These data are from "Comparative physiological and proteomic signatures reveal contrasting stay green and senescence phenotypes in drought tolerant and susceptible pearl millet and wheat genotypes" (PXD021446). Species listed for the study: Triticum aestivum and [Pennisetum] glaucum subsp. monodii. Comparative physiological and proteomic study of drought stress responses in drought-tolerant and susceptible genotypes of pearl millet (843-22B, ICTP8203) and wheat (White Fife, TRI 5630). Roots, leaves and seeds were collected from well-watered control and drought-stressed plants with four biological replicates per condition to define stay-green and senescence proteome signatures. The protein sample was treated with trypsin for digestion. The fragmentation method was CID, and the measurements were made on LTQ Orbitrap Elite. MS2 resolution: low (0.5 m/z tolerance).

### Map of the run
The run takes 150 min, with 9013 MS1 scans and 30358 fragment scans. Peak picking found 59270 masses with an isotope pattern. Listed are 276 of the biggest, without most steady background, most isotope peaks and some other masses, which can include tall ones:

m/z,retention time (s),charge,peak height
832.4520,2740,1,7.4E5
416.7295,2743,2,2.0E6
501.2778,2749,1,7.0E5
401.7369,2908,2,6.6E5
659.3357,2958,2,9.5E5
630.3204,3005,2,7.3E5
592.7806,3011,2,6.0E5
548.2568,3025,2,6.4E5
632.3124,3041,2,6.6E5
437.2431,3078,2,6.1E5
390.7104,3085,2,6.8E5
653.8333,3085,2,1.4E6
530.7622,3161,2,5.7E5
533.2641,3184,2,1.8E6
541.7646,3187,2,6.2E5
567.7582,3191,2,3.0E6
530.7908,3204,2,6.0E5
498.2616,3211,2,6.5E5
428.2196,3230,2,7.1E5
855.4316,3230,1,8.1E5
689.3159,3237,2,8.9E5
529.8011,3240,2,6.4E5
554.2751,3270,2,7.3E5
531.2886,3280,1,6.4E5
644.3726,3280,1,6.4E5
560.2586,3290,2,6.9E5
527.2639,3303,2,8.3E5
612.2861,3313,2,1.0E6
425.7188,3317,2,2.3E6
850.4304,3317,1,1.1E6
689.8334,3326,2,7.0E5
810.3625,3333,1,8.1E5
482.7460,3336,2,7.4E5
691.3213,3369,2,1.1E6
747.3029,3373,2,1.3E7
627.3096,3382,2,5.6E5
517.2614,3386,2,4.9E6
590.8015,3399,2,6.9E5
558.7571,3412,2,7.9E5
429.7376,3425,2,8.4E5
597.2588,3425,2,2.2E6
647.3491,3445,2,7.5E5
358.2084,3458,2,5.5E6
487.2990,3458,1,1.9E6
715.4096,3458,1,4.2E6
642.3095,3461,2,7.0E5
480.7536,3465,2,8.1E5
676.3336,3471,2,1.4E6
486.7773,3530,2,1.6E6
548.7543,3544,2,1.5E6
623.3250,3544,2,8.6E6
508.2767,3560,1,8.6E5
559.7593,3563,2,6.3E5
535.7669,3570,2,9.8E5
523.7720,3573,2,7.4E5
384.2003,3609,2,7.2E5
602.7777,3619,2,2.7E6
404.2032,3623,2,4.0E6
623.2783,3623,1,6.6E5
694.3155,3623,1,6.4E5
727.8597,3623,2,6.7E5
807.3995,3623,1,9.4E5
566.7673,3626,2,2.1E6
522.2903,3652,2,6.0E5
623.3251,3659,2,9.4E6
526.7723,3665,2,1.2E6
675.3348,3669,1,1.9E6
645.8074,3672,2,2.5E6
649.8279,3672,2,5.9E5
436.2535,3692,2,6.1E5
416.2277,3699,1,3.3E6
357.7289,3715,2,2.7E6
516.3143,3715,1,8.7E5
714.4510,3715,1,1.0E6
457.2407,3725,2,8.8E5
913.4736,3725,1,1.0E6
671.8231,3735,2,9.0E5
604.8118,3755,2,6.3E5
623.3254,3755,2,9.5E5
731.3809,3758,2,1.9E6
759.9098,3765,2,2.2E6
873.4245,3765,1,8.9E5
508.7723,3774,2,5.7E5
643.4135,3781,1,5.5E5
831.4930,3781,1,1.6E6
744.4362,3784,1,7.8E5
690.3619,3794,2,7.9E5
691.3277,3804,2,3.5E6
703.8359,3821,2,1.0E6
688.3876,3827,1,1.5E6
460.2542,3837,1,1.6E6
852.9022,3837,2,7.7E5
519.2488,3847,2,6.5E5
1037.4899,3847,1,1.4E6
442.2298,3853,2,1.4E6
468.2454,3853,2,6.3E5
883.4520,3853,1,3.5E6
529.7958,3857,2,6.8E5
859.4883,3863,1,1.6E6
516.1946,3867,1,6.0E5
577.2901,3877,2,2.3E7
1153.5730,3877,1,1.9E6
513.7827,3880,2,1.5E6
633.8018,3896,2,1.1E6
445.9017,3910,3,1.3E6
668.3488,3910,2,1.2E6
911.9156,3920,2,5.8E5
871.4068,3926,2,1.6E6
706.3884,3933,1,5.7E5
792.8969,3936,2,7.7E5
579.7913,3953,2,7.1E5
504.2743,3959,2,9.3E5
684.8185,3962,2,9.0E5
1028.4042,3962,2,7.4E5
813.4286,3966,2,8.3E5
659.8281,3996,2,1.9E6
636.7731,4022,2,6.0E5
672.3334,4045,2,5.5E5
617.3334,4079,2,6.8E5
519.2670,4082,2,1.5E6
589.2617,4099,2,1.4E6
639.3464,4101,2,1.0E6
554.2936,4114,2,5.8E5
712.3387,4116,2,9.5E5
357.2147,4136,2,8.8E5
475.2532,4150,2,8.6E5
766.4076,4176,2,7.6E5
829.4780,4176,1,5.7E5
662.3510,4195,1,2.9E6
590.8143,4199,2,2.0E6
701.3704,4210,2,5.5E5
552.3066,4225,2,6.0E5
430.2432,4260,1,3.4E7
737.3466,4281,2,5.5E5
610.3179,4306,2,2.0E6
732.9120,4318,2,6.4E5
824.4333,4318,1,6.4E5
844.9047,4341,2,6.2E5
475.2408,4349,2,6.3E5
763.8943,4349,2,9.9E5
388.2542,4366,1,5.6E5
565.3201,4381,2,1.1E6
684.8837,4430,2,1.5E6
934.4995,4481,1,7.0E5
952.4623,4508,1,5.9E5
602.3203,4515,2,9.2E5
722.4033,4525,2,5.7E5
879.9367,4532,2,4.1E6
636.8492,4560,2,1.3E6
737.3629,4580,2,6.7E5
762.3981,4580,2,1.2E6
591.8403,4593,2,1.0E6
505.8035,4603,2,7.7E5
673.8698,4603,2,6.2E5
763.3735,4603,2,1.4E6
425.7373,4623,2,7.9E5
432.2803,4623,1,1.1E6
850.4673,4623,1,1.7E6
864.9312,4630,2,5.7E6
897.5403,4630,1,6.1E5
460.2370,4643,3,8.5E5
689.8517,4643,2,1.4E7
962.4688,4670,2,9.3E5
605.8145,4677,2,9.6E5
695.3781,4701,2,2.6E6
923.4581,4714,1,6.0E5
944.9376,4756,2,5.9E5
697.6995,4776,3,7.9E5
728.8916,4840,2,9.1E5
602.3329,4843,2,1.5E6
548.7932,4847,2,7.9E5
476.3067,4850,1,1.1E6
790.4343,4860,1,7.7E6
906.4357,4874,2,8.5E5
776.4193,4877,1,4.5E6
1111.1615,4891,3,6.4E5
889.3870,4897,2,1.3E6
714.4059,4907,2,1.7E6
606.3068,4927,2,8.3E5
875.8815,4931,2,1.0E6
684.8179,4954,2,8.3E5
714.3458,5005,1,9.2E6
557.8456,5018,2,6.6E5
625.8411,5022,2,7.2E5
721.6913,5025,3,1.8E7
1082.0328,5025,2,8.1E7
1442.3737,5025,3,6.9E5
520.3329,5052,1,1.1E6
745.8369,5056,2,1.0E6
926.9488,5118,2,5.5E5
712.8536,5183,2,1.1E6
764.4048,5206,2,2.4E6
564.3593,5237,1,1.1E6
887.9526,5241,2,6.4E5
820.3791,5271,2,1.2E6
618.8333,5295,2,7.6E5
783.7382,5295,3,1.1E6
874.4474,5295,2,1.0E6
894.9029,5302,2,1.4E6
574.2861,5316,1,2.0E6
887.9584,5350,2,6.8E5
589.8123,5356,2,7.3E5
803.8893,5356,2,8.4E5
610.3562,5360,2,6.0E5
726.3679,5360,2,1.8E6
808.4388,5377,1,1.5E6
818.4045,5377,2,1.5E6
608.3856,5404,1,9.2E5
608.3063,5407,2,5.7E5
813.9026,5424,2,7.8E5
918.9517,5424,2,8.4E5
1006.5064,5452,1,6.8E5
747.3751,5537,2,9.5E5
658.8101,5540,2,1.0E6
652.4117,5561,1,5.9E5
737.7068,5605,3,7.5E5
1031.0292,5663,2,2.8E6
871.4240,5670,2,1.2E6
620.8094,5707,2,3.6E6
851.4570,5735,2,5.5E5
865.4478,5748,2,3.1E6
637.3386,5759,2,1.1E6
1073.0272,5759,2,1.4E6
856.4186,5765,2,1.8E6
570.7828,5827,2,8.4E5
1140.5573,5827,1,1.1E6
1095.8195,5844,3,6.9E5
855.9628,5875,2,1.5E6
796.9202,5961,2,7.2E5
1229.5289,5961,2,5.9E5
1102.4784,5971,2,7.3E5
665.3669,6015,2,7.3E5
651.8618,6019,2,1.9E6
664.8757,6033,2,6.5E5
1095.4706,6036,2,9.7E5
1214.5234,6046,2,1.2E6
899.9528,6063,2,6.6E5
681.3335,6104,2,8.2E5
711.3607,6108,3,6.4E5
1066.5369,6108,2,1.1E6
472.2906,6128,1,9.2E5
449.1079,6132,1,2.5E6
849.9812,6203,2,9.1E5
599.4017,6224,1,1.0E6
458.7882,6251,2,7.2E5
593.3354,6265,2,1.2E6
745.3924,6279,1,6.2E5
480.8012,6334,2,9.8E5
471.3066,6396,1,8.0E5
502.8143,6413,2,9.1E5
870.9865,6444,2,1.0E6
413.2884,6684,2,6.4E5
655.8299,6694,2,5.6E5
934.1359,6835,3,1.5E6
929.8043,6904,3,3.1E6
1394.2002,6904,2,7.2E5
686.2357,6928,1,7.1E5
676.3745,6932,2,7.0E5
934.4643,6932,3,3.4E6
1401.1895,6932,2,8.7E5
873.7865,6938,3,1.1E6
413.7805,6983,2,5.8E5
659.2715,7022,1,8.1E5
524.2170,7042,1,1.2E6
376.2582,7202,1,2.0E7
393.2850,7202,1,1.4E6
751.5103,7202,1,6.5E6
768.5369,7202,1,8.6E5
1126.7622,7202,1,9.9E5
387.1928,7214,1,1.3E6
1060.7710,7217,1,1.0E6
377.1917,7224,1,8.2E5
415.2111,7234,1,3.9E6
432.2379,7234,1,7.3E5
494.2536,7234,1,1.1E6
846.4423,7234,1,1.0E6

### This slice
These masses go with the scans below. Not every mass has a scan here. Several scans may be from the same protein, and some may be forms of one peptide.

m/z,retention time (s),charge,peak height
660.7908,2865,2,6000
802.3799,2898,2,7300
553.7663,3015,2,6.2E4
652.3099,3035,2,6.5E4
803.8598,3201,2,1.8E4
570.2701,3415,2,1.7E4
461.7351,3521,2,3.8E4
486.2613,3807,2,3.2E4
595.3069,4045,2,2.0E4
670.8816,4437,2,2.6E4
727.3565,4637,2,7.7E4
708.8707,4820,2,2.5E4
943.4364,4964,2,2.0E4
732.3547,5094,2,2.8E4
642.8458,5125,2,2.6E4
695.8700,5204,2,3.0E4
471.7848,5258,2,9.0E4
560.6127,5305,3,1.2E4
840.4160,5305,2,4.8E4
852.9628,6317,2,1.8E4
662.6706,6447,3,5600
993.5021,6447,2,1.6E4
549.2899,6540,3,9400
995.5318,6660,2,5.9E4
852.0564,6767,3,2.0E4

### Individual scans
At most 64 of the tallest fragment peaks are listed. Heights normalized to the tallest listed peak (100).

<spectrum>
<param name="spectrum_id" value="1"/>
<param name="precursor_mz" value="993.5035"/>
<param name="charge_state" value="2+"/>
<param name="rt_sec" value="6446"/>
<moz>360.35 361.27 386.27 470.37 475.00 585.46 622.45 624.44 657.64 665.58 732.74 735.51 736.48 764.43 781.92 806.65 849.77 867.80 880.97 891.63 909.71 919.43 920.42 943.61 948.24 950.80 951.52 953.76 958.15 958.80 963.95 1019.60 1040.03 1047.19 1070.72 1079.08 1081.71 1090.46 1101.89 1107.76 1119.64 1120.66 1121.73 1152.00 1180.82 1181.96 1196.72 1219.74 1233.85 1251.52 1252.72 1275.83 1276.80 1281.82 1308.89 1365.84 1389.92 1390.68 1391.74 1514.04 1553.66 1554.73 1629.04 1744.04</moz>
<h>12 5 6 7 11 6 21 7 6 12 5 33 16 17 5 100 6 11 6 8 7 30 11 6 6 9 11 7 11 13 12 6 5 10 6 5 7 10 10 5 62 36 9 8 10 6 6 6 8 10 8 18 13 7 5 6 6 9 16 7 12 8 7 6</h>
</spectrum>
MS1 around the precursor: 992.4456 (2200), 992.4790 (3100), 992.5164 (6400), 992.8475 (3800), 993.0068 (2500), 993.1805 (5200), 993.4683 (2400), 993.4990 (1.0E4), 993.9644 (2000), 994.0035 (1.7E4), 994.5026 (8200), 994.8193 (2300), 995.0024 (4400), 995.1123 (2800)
Interpreted peaks: 360.35 -> y3 +GQR | 622.45 -> y5 +FD | 735.51 -> y6 +L | 806.65 -> y7 +A | 919.43 -> y8 +L | 1119.64 -> y10 +EA | 1275.83 -> y12 +GV | 1390.68 -> y13 +D | 1553.66 -> y14 +Y | 867.80 -> b8 | 1180.82 -> b11 +EAL | 1251.52 -> b12 +A | 1233.85 -> b12-H2O | 736.48 -> y6 M+1 | 920.42 -> y8 M+1 | 1120.66 -> y10 M+1 | 1181.96 -> b11 M+1 | 1252.72 -> b12 M+1 | 1276.80 -> y12 M+1 | 1554.73 -> y14 M+1
Hits:
- VGLYYDGVEALALFDGQR	99%
Protein: Late embryogenesis abundant protein LEA-2 subgroup domain-containing protein (CAMPLR22A2D_LOCUS5853, A0A9R1F100, Triticum aestivum)

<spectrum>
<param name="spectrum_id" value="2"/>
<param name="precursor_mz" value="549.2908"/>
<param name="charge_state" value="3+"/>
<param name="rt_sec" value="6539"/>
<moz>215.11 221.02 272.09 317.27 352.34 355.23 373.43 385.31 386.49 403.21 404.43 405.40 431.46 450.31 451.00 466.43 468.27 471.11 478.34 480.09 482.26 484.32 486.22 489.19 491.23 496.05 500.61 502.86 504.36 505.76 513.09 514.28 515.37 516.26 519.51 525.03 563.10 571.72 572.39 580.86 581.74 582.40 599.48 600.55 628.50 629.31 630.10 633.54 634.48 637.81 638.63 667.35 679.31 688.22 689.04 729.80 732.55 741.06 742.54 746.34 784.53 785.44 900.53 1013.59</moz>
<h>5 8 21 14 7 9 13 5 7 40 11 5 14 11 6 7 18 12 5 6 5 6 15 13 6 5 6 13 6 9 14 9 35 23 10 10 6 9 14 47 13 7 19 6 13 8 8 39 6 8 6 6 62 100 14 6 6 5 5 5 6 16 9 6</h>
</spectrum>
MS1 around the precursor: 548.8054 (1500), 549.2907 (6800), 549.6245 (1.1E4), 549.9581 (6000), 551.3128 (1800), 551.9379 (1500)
Interpreted peaks: nothing assigned
Hits: not identified

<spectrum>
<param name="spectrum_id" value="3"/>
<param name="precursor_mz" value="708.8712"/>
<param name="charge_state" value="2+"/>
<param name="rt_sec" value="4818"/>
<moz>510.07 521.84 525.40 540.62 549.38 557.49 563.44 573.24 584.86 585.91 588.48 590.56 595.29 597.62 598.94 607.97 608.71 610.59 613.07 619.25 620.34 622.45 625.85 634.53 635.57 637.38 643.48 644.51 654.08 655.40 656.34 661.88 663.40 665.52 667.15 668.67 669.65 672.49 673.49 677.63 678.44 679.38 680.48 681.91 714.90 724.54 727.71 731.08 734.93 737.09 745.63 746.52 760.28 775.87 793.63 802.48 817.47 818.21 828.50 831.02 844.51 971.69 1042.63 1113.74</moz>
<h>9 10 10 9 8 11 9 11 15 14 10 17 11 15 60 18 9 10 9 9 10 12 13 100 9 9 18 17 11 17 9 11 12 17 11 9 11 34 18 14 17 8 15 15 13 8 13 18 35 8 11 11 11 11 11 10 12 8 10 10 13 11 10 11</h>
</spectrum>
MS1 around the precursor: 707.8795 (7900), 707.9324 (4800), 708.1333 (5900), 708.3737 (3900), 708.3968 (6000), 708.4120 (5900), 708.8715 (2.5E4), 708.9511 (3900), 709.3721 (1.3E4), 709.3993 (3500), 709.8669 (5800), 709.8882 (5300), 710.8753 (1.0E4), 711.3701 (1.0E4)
Interpreted peaks: nothing assigned
Hits: none found

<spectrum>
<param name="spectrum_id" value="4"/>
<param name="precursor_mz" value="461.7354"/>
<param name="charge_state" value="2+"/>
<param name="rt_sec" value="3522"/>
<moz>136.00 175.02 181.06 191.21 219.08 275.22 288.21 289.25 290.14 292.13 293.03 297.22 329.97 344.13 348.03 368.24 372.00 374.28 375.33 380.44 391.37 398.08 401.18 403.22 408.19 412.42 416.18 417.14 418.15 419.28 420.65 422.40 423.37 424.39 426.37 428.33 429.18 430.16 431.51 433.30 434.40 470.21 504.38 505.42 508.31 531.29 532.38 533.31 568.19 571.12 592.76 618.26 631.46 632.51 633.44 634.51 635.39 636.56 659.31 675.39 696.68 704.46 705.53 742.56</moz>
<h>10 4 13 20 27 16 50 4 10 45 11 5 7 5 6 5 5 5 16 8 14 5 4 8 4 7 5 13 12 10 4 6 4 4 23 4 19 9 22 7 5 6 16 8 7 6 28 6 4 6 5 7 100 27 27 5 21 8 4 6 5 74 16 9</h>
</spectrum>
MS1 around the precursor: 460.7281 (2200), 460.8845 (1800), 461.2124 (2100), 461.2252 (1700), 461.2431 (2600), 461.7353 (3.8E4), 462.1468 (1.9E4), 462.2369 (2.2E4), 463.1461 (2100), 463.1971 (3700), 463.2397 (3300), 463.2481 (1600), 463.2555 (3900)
Interpreted peaks: 288.21 -> y2 +LR | 375.33 -> y3 +S | 504.38 -> y4 +E | 633.44 -> y5 +E | 704.46 -> y6 +A | 426.37 -> y7^2 +F | 219.08 -> b2 +AF | 290.14 -> b3 +A | 635.39 -> b6 +EES | 401.18 -> b4-H2O | 191.21 -> a2 | 634.51 -> y5 M+1 | 636.56 -> b6 M+1 | 705.53 -> y6 M+1
Hits:
- AFAEESLR	99%
Protein: Importin N-terminal domain-containing protein (A0A3B6RGH6, Triticum aestivum)

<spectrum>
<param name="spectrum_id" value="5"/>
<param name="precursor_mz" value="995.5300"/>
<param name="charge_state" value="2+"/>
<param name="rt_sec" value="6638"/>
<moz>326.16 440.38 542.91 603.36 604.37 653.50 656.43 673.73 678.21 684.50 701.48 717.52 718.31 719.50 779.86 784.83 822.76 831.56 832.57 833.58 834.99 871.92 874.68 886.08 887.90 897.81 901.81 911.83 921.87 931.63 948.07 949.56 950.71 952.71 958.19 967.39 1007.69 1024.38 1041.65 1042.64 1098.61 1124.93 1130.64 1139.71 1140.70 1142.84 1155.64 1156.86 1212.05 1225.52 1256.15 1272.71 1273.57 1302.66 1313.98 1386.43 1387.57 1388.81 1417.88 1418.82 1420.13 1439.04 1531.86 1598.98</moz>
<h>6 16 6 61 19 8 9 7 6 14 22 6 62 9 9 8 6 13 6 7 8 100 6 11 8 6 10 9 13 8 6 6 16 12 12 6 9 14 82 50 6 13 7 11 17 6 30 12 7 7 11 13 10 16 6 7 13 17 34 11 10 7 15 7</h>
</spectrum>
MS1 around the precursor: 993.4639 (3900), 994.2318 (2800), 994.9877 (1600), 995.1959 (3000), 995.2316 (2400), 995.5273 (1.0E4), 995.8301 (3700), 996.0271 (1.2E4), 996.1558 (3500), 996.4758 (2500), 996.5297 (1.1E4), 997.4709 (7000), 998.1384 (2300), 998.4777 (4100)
Interpreted peaks: 603.36 -> y5 | 718.31 -> y6 +D | 831.56 -> y7 +I | 1041.65 -> y9 +PL | 1155.64 -> y10 +N | 1302.66 -> y11 +F | 1417.88 -> y12 +D | 871.92 -> y15^2 +PNI | 921.87 -> y16^2 +T | 949.56 -> b8 | 1272.71 -> b11 +PLI | 1387.57 -> b12 +D | 604.37 -> y5 M+1 | 719.50 -> y6 M+1 | 832.57 -> y7 M+1 | 1042.64 -> y9 M+1 | 1273.57 -> b11 M+1 | 1418.82 -> y12 M+1
Hits:
- FTPNIDFNPLIDPLFAR	99%
Protein: Peroxidase (CFC21_026757, A0A9R1JCN5, Triticum aestivum)

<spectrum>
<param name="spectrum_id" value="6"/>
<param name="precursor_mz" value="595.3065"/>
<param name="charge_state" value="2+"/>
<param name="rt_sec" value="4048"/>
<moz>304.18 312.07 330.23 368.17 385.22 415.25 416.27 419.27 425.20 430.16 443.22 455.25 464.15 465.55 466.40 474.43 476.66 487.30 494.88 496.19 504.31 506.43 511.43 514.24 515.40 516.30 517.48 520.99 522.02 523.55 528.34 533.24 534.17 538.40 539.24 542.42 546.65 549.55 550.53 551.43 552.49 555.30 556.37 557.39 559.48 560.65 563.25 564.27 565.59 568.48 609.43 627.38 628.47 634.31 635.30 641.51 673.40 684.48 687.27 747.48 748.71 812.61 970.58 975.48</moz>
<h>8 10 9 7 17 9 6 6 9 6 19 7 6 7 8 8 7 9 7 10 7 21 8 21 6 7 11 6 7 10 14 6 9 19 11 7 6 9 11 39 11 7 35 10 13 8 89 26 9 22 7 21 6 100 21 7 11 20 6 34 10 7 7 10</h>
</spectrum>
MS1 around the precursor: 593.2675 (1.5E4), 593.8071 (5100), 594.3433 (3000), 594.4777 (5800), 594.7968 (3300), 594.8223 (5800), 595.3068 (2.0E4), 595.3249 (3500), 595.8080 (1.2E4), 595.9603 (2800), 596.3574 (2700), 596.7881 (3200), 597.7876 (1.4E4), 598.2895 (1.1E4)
Interpreted peaks: 304.18 -> y2 +ER | 419.27 -> y3 +D | 563.25 -> y5 +GS | 634.31 -> y6 +A | 747.48 -> y7 +I | 975.48 -> y9 +DL | 330.23 -> b3 +LTD | 443.22 -> b4 +L | 556.37 -> b5 +I | 627.38 -> b6 +A | 684.48 -> b7 +G | 425.20 -> b4-H2O | 538.40 -> b5-H2O | 609.43 -> b6-H2O | 415.25 -> a4 | 528.34 -> a5 | 557.39 -> b5 M+1 | 564.27 -> y5 M+1 | 628.47 -> b6 M+1 | 635.30 -> y6 M+1
Hits:
- LTDLIAGSDER	99%
Protein: K Homology domain-containing protein (CFC21_103573, A0A9R1M812, Triticum aestivum)

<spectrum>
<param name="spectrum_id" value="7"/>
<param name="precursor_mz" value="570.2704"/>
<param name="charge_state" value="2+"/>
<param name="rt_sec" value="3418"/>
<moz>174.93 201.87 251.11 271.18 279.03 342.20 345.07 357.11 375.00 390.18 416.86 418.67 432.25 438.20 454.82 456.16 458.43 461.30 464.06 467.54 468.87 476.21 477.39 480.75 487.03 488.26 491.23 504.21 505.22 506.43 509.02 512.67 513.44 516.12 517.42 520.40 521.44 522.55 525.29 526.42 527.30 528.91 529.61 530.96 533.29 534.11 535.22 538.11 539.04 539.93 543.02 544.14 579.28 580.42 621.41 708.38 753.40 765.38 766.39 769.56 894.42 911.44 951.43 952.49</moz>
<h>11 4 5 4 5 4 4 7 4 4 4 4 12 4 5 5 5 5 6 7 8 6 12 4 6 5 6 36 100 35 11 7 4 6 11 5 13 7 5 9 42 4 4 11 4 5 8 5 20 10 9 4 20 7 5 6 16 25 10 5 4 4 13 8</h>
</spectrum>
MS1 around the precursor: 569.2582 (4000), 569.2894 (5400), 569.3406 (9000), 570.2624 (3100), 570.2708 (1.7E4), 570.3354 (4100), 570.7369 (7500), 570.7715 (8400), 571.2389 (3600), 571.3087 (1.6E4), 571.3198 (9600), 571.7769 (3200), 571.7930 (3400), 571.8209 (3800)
Interpreted peaks: 432.25 -> y4 | 579.28 -> y5 +F | 765.38 -> y7 +GE | 894.42 -> y8 +E | 951.43 -> y9 +G | 476.21 -> y9^2 | 357.11 -> b4-H2O | 580.42 -> y5 M+1 | 766.39 -> y7 M+1 | 952.49 -> y9 M+1
Hits:
- STGEGEFSAVR	99%
Protein: DNA-directed RNA polymerase III subunit RPC6 (LOC123165531, A0A3B6THX4, Triticum aestivum)

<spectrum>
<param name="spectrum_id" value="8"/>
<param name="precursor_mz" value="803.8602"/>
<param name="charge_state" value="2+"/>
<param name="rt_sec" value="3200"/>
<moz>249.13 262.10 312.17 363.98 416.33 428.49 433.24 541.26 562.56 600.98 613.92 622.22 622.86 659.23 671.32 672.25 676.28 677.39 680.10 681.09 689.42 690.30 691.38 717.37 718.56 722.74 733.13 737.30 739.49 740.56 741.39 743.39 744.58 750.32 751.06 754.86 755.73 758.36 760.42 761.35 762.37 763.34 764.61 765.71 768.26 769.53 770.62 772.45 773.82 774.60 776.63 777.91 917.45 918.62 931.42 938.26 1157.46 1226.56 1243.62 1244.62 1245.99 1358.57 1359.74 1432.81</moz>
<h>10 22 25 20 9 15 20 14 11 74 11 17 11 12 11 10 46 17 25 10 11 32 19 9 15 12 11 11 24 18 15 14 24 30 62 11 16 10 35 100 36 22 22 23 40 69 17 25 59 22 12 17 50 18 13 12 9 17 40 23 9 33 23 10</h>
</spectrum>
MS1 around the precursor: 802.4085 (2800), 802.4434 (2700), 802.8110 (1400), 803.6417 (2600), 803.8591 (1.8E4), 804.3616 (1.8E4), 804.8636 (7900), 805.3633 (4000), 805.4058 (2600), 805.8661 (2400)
Interpreted peaks: 262.10 -> y2 +SR | 433.24 -> y3 +K[Carbamyl] | 676.28 -> y5 +NE | 917.45 -> y7 +IQ | 1243.62 -> y10 +PND | 622.22 -> y10^2 | 1358.57 -> y11 +D | 249.13 -> b2 +TM[Oxidation] | 363.98 -> b3 +D | 690.30 -> b6 +PND | 931.42 -> b8 +IQ | 1226.56 -> y10-NH3 | 1157.46 -> b10-NH3 | 677.39 -> y5 M+1 | 918.62 -> y7 M+1 | 1244.62 -> y10 M+1 | 1359.74 -> y11 M+1
Hits:
- TM[Oxidation]DPNDIQNEK[Carbamyl]SR	85%
Protein: Uncharacterized protein (A0A3B6LQ08, Triticum aestivum)

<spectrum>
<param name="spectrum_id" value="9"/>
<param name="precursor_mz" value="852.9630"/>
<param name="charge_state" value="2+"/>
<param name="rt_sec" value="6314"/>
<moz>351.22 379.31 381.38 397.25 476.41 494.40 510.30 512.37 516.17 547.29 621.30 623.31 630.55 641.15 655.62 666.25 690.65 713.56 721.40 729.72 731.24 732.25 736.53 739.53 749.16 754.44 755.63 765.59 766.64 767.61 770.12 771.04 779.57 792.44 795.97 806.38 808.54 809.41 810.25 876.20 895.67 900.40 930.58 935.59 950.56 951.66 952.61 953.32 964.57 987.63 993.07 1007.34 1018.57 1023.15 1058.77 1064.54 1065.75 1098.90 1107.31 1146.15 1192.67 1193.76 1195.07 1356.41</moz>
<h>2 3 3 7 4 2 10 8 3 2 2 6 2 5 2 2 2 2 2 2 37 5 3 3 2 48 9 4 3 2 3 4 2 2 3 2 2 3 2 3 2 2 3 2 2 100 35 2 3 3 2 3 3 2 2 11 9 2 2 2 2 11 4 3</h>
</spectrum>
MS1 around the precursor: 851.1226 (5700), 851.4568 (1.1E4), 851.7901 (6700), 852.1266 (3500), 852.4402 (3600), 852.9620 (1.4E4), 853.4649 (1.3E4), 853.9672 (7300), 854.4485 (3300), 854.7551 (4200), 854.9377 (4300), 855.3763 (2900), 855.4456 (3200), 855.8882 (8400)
Interpreted peaks: 951.66 -> y9 | 476.41 -> y9^2 | 1064.54 -> y10 +L | 1193.76 -> y11 +E | 731.24 -> y14^2 +PGL | 512.37 -> b5 | 754.44 -> b7 +EL | 739.53 -> y7-H2O | 494.40 -> b5-H2O | 623.31 -> b6-H2O | 736.53 -> b7-H2O | 930.58 -> b9-H2O | 755.63 -> b7 M+1 | 952.61 -> y9 M+1
Hits:
- EDPGLELPPAVDALIR	90%
Protein: K Homology domain-containing protein (LOC123181657, A0A3B5ZUK8, Triticum aestivum)

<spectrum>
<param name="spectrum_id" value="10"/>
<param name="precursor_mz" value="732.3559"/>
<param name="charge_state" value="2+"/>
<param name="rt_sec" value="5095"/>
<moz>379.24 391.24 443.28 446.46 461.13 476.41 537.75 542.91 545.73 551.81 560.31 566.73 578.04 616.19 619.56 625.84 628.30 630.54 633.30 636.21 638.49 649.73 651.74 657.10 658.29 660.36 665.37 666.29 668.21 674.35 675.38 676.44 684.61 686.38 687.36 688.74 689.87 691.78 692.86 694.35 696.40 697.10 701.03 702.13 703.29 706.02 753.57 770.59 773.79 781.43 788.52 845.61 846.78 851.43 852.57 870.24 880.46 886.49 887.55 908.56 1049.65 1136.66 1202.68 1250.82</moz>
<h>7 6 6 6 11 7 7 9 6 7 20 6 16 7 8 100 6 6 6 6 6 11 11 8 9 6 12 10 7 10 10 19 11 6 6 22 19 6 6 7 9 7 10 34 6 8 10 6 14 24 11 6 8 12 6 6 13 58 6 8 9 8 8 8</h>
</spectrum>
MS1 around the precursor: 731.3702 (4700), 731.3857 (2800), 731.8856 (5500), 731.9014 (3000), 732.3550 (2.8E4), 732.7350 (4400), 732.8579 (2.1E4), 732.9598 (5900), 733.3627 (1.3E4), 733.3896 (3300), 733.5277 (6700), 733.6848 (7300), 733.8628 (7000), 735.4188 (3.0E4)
Interpreted peaks: 676.44 -> y9 | 886.49 -> y11 +PL | 1049.65 -> y12 +Y | 1136.66 -> y13 +S | 675.38 -> b6 | 788.52 -> b7 +L | 845.61 -> b8 +G | 1202.68 -> b13 | 560.31 -> b5-H2O | 770.59 -> b7-H2O | 658.29 -> y9-H2O or b6-NH3 | 887.55 -> y11 M+1
Hits:
- EVVSYPLGGSGGVGAD	85%
Protein: Uncharacterized protein (LOC123103626, A0A3B6KG45, Triticum aestivum)

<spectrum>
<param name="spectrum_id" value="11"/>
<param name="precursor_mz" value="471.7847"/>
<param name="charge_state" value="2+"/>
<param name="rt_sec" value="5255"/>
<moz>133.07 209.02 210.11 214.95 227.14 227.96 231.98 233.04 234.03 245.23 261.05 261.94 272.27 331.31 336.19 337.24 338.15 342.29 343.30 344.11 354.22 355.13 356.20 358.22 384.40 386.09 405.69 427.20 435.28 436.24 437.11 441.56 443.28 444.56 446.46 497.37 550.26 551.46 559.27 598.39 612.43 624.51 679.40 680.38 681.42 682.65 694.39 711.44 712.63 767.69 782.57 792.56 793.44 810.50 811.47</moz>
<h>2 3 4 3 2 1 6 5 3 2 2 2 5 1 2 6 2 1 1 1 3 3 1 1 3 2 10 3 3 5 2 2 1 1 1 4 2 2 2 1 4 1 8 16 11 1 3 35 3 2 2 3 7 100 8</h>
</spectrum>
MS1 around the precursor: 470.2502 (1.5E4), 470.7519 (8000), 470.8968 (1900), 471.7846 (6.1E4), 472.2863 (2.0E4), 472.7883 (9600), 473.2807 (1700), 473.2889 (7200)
Interpreted peaks: 384.40 -> b3 +K[Carbamyl]LV | 497.37 -> b4 +L | 612.43 -> b5 +D | 711.44 -> b6 +V | 810.50 -> b7 +V | 405.69 -> b7^2 | 694.39 -> b6-NH3 | 792.56 -> b7-H2O | 793.44 -> b7-NH3 | 712.63 -> b6 M+1 | 811.47 -> b7 M+1
Hits:
- K[Carbamyl]LVLDVVN	70%
- [Carbamyl]-KLVLDVVN	20%
Protein: Cytochrome c domain-containing protein (CAMPLR22A2D_LOCUS2465, A0A9R1LV81, Triticum aestivum)

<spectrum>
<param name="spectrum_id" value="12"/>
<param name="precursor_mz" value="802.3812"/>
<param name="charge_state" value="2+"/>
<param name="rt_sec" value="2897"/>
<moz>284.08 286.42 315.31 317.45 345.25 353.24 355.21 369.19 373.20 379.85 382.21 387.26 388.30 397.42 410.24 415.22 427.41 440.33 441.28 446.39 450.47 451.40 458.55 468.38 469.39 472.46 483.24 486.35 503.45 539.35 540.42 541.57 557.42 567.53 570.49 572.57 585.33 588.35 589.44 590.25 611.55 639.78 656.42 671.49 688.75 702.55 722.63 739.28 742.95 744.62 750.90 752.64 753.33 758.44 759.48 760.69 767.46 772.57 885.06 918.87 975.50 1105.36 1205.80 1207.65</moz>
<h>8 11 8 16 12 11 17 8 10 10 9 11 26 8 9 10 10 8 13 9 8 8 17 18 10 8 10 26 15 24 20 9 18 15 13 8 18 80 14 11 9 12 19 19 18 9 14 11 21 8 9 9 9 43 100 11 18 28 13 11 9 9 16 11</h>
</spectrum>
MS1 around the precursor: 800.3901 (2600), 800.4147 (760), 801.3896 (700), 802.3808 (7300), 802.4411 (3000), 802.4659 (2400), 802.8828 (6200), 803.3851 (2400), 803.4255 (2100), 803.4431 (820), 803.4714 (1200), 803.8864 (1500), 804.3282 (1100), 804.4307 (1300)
Interpreted peaks: 588.35 -> y5 | 975.50 -> y9 | 345.25 -> y3-NH3 | 382.21 -> b3-NH3 | 483.24 -> b4-NH3 | 589.44 -> y5 M+1
Hits:
- INK[Carbamyl]TEGSENPESQK	85%
Protein: Uncharacterized protein (LOC123071350, A0A077S1G3, Triticum aestivum)

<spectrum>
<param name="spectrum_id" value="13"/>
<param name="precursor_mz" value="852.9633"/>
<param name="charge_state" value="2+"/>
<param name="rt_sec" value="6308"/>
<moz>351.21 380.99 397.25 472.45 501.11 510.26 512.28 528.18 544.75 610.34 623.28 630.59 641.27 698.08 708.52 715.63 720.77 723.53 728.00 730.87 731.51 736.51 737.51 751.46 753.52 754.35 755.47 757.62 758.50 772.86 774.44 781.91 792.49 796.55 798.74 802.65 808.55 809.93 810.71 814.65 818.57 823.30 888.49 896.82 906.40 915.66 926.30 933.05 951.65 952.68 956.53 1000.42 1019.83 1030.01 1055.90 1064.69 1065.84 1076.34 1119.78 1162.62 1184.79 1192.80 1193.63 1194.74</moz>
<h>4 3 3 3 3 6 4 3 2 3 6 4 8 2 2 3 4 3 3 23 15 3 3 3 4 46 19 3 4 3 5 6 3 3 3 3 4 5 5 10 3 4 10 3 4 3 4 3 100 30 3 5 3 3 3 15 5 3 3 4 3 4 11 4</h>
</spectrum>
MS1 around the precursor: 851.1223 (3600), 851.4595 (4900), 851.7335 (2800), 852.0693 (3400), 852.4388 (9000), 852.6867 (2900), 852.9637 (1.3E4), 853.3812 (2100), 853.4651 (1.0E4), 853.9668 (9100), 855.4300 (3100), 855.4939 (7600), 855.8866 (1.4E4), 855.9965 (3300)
Same precursor as scan 9 and at about the same time. Recurring here: that scan's b5, b7, y9, y10, y11 and y14^2.
Interpreted peaks: 472.45 -> y4 | 951.65 -> y9 | 1064.69 -> y10 +L | 1193.63 -> y11 +E | 730.87 -> y14^2 +PGL | 512.28 -> b5 | 641.27 -> b6 +E | 754.35 -> b7 +L | 623.28 -> b6-H2O | 755.47 -> b7 M+1 | 952.68 -> y9 M+1 | 1065.84 -> y10 M+1 | 1194.74 -> y11 M+1
Hits:
- EDPGLELPPAVDALIR	90%
Protein: K Homology domain-containing protein (LOC123181657, A0A3B5ZUK8, Triticum aestivum)

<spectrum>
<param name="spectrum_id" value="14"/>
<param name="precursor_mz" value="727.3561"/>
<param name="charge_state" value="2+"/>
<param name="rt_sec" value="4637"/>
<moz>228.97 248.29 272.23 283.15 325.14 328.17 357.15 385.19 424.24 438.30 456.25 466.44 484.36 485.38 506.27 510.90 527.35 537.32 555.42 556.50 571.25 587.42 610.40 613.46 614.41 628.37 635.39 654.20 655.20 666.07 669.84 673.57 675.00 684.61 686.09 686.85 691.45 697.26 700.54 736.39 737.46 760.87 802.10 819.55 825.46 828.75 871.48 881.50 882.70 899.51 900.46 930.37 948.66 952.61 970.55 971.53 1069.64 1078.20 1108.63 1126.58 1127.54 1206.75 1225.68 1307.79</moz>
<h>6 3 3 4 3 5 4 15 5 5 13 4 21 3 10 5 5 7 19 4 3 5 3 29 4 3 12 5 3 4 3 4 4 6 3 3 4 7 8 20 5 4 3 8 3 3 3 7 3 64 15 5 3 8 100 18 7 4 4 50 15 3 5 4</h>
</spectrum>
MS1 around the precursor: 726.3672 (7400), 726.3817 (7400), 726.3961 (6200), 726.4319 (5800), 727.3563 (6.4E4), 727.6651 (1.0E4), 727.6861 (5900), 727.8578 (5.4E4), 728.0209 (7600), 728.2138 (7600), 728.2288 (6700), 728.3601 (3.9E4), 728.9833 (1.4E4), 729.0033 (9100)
Interpreted peaks: 248.29 -> y2 +TK | 506.27 -> y4 +EE | 635.39 -> y5 +E | 736.39 -> y6 +T | 899.51 -> y7 +Y | 970.55 -> y8 +A | 1069.64 -> y9 +V | 1126.58 -> y10 +G | 1225.68 -> y11 +V | 613.46 -> y11^2 | 328.17 -> b3 +DLV | 385.19 -> b4 +G | 484.36 -> b5 +V | 555.42 -> b6 +A | 819.55 -> b8 +YT | 948.66 -> b9 +E | 1206.75 -> b11 +EE | 1307.79 -> b12 +T | 881.50 -> y7-H2O | 1108.63 -> y10-H2O | 466.44 -> b5-H2O | 537.32 -> b6-H2O | 700.54 -> b7-H2O | 456.25 -> a5 | 527.35 -> a6 | 485.38 -> b5 M+1 | 556.50 -> b6 M+1 | 737.46 -> y6 M+1 | 882.70 -> y7-H2O M+1 | 900.46 -> y7 M+1 | 971.53 -> y8 M+1 | 1127.54 -> y10 M+1
Hits:
- DLVGVAYTEEETK	99%
Protein: Cytochrome c domain-containing protein (CAMPLR22A2D_LOCUS2465, A0A9R1LV81, Triticum aestivum)

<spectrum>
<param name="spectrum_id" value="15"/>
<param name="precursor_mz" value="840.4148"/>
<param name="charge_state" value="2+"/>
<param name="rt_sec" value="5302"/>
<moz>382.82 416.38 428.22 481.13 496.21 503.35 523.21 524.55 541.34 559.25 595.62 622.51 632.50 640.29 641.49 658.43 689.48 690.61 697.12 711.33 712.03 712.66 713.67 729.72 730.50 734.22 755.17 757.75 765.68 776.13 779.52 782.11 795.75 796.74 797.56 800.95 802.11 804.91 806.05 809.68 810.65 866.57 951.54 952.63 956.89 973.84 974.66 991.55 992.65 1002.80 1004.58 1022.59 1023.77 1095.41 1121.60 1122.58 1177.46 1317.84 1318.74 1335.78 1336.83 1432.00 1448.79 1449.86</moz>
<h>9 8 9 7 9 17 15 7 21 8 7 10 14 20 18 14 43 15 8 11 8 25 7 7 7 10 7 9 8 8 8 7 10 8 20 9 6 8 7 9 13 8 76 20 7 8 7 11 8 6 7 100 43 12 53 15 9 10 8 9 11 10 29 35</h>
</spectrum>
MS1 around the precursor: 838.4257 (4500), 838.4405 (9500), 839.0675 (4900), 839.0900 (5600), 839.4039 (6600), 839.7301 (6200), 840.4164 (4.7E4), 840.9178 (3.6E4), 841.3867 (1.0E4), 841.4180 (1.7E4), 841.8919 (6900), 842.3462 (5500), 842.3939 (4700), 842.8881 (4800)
Interpreted peaks: 416.38 -> y4 | 503.35 -> y5 +S | 632.50 -> y6 +E | 689.48 -> y7 +G | 951.54 -> y9 +DF | 1022.59 -> y10 +A | 1121.60 -> y11 +V | 1335.78 -> y13 +TL | 559.25 -> b5 | 658.43 -> b6 +V | 991.55 -> b9 +ADF | 1448.79 -> b14 | 1004.58 -> y10-H2O | 428.22 -> b4-H2O | 541.34 -> b5-H2O | 690.61 -> y7 M+1 | 952.63 -> y9 M+1 | 992.65 -> b9 M+1 | 1023.77 -> y10 M+1 | 1122.58 -> y11 M+1
Hits:
- NTETLVADFGESAIGR	99%
Protein: Alkaline/neutral invertase (CFC21_053022, A0A9R1GSQ8, Triticum aestivum)

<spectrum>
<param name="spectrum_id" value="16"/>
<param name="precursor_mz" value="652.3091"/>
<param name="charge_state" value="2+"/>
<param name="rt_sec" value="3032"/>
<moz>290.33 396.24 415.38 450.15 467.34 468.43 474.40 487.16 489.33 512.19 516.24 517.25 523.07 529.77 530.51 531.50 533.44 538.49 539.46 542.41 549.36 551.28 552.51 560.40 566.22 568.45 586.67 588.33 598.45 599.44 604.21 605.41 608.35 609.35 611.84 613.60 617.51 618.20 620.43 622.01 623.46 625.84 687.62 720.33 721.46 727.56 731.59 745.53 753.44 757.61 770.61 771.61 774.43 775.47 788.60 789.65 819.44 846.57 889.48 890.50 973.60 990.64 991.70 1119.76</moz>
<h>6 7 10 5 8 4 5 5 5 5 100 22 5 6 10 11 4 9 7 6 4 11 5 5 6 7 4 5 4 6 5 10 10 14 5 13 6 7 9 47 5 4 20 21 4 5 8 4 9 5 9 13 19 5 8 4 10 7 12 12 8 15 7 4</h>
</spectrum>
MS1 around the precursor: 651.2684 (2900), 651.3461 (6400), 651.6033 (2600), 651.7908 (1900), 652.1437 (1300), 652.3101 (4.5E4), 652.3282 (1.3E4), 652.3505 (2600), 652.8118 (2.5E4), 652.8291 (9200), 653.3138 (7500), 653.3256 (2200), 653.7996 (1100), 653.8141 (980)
Interpreted peaks: 290.33 -> y2 +DR | 516.24 -> y4 +PE | 687.62 -> y5 +K[Carbamyl] | 774.43 -> y6 +S | 889.48 -> y7 +D | 990.64 -> y8 +T | 1119.76 -> y9 +E | 415.38 -> b4 | 530.51 -> b5 +D | 617.51 -> b6 +S | 788.60 -> b7 +K[Carbamyl] | 973.60 -> y8-NH3 | 599.44 -> b6-H2O | 770.61 -> b7-H2O | 771.61 -> b7-NH3 | 517.25 -> y4 M+1 | 775.47 -> y6 M+1 | 789.65 -> b7 M+1 | 991.70 -> y8 M+1
Hits:
- LAETDSK[Carbamyl]PEDR	90%
Protein: Uncharacterized protein (LOC123071350, A0A077S1G3, Triticum aestivum)

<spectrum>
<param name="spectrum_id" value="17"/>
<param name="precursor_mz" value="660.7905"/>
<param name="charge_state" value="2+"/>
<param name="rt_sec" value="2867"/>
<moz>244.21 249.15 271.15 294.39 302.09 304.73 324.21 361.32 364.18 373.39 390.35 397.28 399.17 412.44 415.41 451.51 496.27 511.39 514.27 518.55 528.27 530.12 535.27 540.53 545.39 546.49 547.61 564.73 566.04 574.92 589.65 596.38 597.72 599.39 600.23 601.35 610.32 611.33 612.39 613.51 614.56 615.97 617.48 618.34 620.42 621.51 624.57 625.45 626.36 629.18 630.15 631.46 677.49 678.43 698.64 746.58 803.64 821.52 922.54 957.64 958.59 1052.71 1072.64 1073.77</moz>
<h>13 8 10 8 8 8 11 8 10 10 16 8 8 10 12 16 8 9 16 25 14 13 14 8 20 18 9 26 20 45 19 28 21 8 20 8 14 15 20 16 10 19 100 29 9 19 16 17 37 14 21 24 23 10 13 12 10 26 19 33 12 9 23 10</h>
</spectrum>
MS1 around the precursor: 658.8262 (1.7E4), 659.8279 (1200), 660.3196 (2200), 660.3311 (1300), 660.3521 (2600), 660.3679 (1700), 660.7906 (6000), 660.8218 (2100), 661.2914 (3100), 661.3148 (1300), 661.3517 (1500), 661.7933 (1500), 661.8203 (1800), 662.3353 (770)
Against scan 8, this peptide measures about 286.14 Da lighter. Recurring here: that scan's b2 and b3. Shifted by that mass: scan 8's y5 to 390.35 (y3 here), y7 to 631.46 (y5 here), y10 to 957.64 (y8 here), y11 to 1072.64 (y9 here).
Interpreted peaks: 390.35 -> y3 +NEK | 631.46 -> y5 +IQ | 746.58 -> y6 +D | 957.64 -> y8 +PN | 1072.64 -> y9 +D | 249.15 -> b2 +TM[Oxidation] | 364.18 -> b3 +D | 958.59 -> y8 M+1 | 1073.77 -> y9 M+1
Hits:
- TM[Oxidation]DPNDIQNEK	99%
Protein: Uncharacterized protein (A0A3B6LQ08, Triticum aestivum)

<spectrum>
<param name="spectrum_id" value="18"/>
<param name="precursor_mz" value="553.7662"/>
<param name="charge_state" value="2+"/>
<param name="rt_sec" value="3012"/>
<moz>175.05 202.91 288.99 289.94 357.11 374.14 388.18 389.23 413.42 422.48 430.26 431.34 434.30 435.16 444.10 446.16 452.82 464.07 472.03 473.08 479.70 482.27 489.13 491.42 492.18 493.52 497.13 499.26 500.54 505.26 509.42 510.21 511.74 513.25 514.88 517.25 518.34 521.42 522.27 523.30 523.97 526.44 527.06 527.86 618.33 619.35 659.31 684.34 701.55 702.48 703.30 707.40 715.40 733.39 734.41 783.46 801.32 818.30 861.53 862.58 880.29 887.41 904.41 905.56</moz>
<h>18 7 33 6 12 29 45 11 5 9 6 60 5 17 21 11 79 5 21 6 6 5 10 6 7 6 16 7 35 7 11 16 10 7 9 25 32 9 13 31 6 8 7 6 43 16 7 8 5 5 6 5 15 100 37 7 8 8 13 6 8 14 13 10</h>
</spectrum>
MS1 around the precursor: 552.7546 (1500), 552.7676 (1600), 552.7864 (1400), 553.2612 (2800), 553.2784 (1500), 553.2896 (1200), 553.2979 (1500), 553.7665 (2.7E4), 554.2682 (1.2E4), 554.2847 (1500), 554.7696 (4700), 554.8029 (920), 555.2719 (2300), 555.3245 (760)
Interpreted peaks: 288.99 -> y3 +GGR | 388.18 -> y4 +V | 517.25 -> y5 +E | 618.33 -> y6 +T | 733.39 -> y7 +D | 904.41 -> y8 +K[Carbamyl] | 452.82 -> y8^2 | 518.34 -> y9^2 +M | 202.91 -> b2 +AM | 374.14 -> b3 +K[Carbamyl] | 489.13 -> b4 +D | 818.30 -> b7 +TEV | 499.26 -> y5-H2O | 887.41 -> y8-NH3 | 357.11 -> b3-NH3 | 801.32 -> b7-NH3 | 175.05 -> y1 or a2 | 389.23 -> y4 M+1 | 619.35 -> y6 M+1 | 734.41 -> y7 M+1
Hits:
- AMK[Carbamyl]DTEVGGR	90%
Protein: allantoinase (CAMPLR22A2D_LOCUS5574, A0A9R1JJE5, Triticum aestivum)

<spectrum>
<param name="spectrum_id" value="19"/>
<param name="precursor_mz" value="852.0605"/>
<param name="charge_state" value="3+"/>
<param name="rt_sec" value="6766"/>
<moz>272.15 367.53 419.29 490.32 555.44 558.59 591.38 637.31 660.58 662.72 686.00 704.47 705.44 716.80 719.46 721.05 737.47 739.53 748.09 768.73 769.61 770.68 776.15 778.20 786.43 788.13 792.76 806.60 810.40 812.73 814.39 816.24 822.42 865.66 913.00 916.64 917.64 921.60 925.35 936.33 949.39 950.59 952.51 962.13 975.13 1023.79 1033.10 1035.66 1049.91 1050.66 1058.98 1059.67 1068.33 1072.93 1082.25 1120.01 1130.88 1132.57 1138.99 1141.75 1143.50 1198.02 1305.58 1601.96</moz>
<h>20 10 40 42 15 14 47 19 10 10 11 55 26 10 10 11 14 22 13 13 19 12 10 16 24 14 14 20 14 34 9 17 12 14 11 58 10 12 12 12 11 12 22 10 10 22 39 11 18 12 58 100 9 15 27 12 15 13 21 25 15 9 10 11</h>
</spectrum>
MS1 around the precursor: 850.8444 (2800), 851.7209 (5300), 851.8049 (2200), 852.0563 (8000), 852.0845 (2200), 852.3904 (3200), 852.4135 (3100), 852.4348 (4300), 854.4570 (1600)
Interpreted peaks: 272.15 -> y2 +PR | 419.29 -> y3 +F | 490.32 -> y4 +A | 591.38 -> y5 +T | 704.47 -> y6 +L | 952.51 -> y8 +TF | 1033.10 -> y18^2 | 1138.99 -> y20^2 +DP | 1068.33 -> b19^2 | 1141.75 -> b20^2 +F | 1058.98 -> b19-H2O^2 | 1132.57 -> b20-H2O^2 | 925.35 -> b16^2 or y16^2
Hits:
- IYDPDTETFDSGMETFLTAFPR picked at isotope +1	90%
Protein: Pathogen-related protein (CFC21_081373, A0A9R1L3Z7, Triticum aestivum)

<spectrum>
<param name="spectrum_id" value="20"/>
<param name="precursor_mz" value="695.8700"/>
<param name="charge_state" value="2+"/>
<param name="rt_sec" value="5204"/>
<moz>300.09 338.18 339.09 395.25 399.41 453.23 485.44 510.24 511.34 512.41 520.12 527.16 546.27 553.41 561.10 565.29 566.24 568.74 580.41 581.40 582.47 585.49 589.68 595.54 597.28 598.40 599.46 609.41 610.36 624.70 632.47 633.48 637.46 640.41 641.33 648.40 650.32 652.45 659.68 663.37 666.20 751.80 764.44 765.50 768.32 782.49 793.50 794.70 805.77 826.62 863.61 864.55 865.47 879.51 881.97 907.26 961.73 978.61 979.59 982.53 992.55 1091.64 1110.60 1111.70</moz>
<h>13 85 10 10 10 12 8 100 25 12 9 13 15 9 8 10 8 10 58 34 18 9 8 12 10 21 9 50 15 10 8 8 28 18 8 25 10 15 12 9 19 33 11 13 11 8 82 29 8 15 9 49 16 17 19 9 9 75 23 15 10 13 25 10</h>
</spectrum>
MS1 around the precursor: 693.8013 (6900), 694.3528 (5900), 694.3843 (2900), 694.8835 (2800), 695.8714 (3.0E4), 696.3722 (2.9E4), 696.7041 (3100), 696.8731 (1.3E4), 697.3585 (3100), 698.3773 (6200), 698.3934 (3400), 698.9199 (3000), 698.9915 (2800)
Interpreted peaks: 338.18 -> y2 +YR | 453.23 -> y3 +D | 510.24 -> y4 +G | 609.41 -> y5 +V | 793.50 -> y7 +IA | 864.55 -> y8 +A | 978.61 -> y9 +N | 1091.64 -> y10 +I | 300.09 -> b3 +EGL | 598.40 -> b6 +INA | 782.49 -> b8 +IA | 663.37 -> y6-NH3 | 395.25 -> b4-H2O | 580.41 -> b6-H2O | 764.44 -> b8-H2O | 765.50 -> b8-NH3 | 863.61 -> b9-H2O | 511.34 -> y4 M+1 | 599.46 -> b6 M+1 | 610.36 -> y5 M+1 | 865.47 -> y8 M+1 | 979.59 -> y9 M+1
Hits:
- EGLINAIAVGDYR	99%
Protein: allantoinase (CAMPLR22A2D_LOCUS5574, A0A9R1JJE5, Triticum aestivum)

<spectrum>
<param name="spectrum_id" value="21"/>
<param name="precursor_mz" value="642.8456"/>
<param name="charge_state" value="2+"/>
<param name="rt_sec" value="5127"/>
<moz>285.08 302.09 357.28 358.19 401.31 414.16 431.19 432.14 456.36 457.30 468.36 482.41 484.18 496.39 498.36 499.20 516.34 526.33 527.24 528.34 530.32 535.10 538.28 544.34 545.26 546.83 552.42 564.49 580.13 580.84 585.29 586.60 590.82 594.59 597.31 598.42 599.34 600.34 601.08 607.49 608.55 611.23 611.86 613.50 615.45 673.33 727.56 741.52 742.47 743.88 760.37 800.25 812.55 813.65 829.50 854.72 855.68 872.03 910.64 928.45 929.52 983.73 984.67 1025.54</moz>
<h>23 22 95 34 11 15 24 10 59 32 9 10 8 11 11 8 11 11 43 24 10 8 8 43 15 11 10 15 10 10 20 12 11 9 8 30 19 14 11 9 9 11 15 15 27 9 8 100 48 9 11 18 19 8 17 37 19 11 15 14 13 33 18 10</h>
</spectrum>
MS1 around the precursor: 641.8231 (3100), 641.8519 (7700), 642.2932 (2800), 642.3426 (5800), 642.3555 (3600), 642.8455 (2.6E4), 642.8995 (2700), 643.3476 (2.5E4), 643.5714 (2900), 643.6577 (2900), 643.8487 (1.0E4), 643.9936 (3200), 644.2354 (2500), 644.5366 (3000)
Interpreted peaks: 357.28 -> y3 +PLK | 456.36 -> y4 +V | 585.29 -> y5 +E | 741.52 -> y7 +VG | 854.72 -> y8 +L | 983.73 -> y9 +E | 302.09 -> b2 +WD | 431.19 -> b3 +E | 544.34 -> b4 +L | 829.50 -> b7 +VGE | 928.45 -> b8 +V | 1025.54 -> b9 +P | 526.33 -> b4-H2O | 516.34 -> a4 | 545.26 -> b4 M+1 | 742.47 -> y7 M+1 | 855.68 -> y8 M+1 | 984.67 -> y9 M+1
Hits:
- WDELVGEVPLK	98%
Protein: Alkaline/neutral invertase (CFC21_053022, A0A9R1GSQ8, Triticum aestivum)

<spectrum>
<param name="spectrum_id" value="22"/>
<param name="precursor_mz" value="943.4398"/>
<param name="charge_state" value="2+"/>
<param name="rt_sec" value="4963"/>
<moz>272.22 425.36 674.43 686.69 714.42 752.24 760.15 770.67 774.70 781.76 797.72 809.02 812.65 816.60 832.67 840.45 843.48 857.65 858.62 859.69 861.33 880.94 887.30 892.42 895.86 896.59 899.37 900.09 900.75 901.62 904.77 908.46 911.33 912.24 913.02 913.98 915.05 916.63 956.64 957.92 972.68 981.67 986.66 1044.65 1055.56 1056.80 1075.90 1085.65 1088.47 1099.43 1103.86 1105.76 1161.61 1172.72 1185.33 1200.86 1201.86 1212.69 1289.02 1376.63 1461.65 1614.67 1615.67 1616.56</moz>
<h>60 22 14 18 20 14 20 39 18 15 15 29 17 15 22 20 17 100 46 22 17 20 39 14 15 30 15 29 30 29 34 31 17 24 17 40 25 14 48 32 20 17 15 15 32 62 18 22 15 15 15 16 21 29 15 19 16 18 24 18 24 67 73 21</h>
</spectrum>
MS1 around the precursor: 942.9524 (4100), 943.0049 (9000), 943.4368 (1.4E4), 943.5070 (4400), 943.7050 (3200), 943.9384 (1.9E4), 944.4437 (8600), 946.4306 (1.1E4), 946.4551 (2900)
Interpreted peaks: 272.22 -> y2 +PR | 1172.72 -> y10 | 1461.65 -> y13 +SSD | 887.30 -> y16^2 +PDV | 425.36 -> b4 | 714.42 -> b7 +SSD | 843.48 -> b8 +E | 1085.65 -> b10 +EL | 1614.67 -> b15 | 1615.67 -> b15 M+1
Hits:
- IPDVSSDEELDGELDPR	99%
Protein: allantoinase (CAMPLR22A2D_LOCUS5574, A0A9R1JJE5, Triticum aestivum)

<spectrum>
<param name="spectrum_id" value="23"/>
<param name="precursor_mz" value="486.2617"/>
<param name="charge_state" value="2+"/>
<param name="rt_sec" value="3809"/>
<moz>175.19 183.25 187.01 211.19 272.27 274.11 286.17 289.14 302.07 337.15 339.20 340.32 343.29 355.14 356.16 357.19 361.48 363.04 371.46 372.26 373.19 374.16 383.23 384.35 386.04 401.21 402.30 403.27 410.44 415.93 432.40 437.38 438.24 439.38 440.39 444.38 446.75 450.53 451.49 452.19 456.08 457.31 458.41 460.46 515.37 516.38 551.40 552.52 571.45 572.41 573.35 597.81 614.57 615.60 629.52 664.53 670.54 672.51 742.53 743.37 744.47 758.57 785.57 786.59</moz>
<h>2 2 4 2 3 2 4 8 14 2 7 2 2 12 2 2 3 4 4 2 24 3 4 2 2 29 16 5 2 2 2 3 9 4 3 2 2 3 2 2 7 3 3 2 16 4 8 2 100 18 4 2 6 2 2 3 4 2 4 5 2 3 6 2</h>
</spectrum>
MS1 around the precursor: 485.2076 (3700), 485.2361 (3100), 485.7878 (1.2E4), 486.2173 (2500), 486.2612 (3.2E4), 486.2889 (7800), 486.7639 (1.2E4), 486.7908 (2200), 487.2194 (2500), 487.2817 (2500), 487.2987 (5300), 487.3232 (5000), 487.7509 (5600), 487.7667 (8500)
Interpreted peaks: 175.19 -> y1 +R | 361.48 -> y3 +SV | 571.45 -> y5 +PL | 785.57 -> y7 +DV | 187.01 -> b2 +AD | 302.07 -> b3 +D | 401.21 -> b4 +V | 383.23 -> b4-H2O | 373.19 -> a4 | 572.41 -> y5 M+1 | 786.59 -> y7 M+1
Hits:
- ADDVPLSVR	99%
Protein: sulfate adenylyltransferase (LOC123113276, A0A3B6LTB2, Triticum aestivum)

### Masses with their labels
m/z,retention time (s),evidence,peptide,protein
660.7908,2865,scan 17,TM[Oxidation]DPNDIQNEK,Uncharacterized protein (A0A3B6LQ08)
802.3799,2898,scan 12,INK[Carbamyl]TEGSENPESQK,Uncharacterized protein (A0A077S1G3)
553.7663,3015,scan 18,AMK[Carbamyl]DTEVGGR,allantoinase (A0A9R1JJE5)
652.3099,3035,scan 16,LAETDSK[Carbamyl]PEDR,Uncharacterized protein (A0A077S1G3)
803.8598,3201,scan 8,TM[Oxidation]DPNDIQNEK[Carbamyl]SR,Uncharacterized protein (A0A3B6LQ08)
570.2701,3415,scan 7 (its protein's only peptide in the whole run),STGEGEFSAVR,DNA-directed RNA polymerase III subunit RPC6 (A0A3B6THX4) (rests on one peptide)
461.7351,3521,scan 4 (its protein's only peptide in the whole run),AFAEESLR,Importin N-terminal domain-containing protein (A0A3B6RGH6) (rests on one peptide)
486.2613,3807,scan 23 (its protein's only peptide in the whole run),ADDVPLSVR,sulfate adenylyltransferase (A0A3B6LTB2) (rests on one peptide)
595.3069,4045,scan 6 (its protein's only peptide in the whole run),LTDLIAGSDER,K Homology domain-containing protein (A0A9R1M812) (rests on one peptide)
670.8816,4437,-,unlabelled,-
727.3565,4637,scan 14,DLVGVAYTEEETK,Cytochrome c domain-containing protein (A0A9R1LV81)
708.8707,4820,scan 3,unlabelled,-
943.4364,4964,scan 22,IPDVSSDEELDGELDPR,allantoinase (A0A9R1JJE5)
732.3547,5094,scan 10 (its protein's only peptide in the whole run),EVVSYPLGGSGGVGAD,Uncharacterized protein (A0A3B6KG45) (rests on one peptide)
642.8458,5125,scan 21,WDELVGEVPLK,Alkaline/neutral invertase (A0A9R1GSQ8)
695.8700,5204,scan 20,EGLINAIAVGDYR,allantoinase (A0A9R1JJE5)
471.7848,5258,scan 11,K[Carbamyl]LVLDVVN (site uncertain),Cytochrome c domain-containing protein (A0A9R1LV81)
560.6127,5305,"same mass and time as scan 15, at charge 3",NTETLVADFGESAIGR,Alkaline/neutral invertase (A0A9R1GSQ8)
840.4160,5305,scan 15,NTETLVADFGESAIGR,Alkaline/neutral invertase (A0A9R1GSQ8)
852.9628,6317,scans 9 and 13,EDPGLELPPAVDALIR,K Homology domain-containing protein (A0A3B5ZUK8)
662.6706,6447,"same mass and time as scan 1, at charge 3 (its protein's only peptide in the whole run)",VGLYYDGVEALALFDGQR,Late embryogenesis abundant protein LEA-2 subgroup domain-containing protein (A0A9R1F100) (rests on one peptide)
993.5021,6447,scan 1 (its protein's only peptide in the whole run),VGLYYDGVEALALFDGQR,Late embryogenesis abundant protein LEA-2 subgroup domain-containing protein (A0A9R1F100) (rests on one peptide)
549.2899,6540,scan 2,unlabelled,-
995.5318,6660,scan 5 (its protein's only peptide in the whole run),FTPNIDFNPLIDPLFAR,Peroxidase (A0A9R1JCN5) (rests on one peptide)
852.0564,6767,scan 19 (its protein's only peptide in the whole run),IYDPDTETFDSGMETFLTAFPR picked at isotope +1,Pathogen-related protein (A0A9R1L3Z7) (rests on one peptide)

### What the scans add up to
- Scans 8 and 17: 2 peptides of Uncharacterized protein (A0A3B6LQ08, Triticum aestivum). These scans cover residues 367-379 of its 553 residues.
- Scans 11 and 14: 2 peptides of Cytochrome c domain-containing protein (CAMPLR22A2D_LOCUS2465, A0A9R1LV81, Triticum aestivum). These scans cover residues 113-125 and 297-304 of its 304 residues.
- Scans 12 and 16: 2 peptides of Uncharacterized protein (LOC123071350, A0A077S1G3, Triticum aestivum). These scans cover residues 181-191 and 195-208 of its 214 residues.
- Scans 15 and 21: 2 peptides of Alkaline/neutral invertase (CFC21_053022, A0A9R1GSQ8, Triticum aestivum). These scans cover residues 186-201 and 411-421 of its 552 residues.
- Scans 18, 20 and 22: 3 peptides of allantoinase (CAMPLR22A2D_LOCUS5574, A0A9R1JJE5, Triticum aestivum). These scans cover residues 67-79, 233-249 and 273-282 of its 505 residues.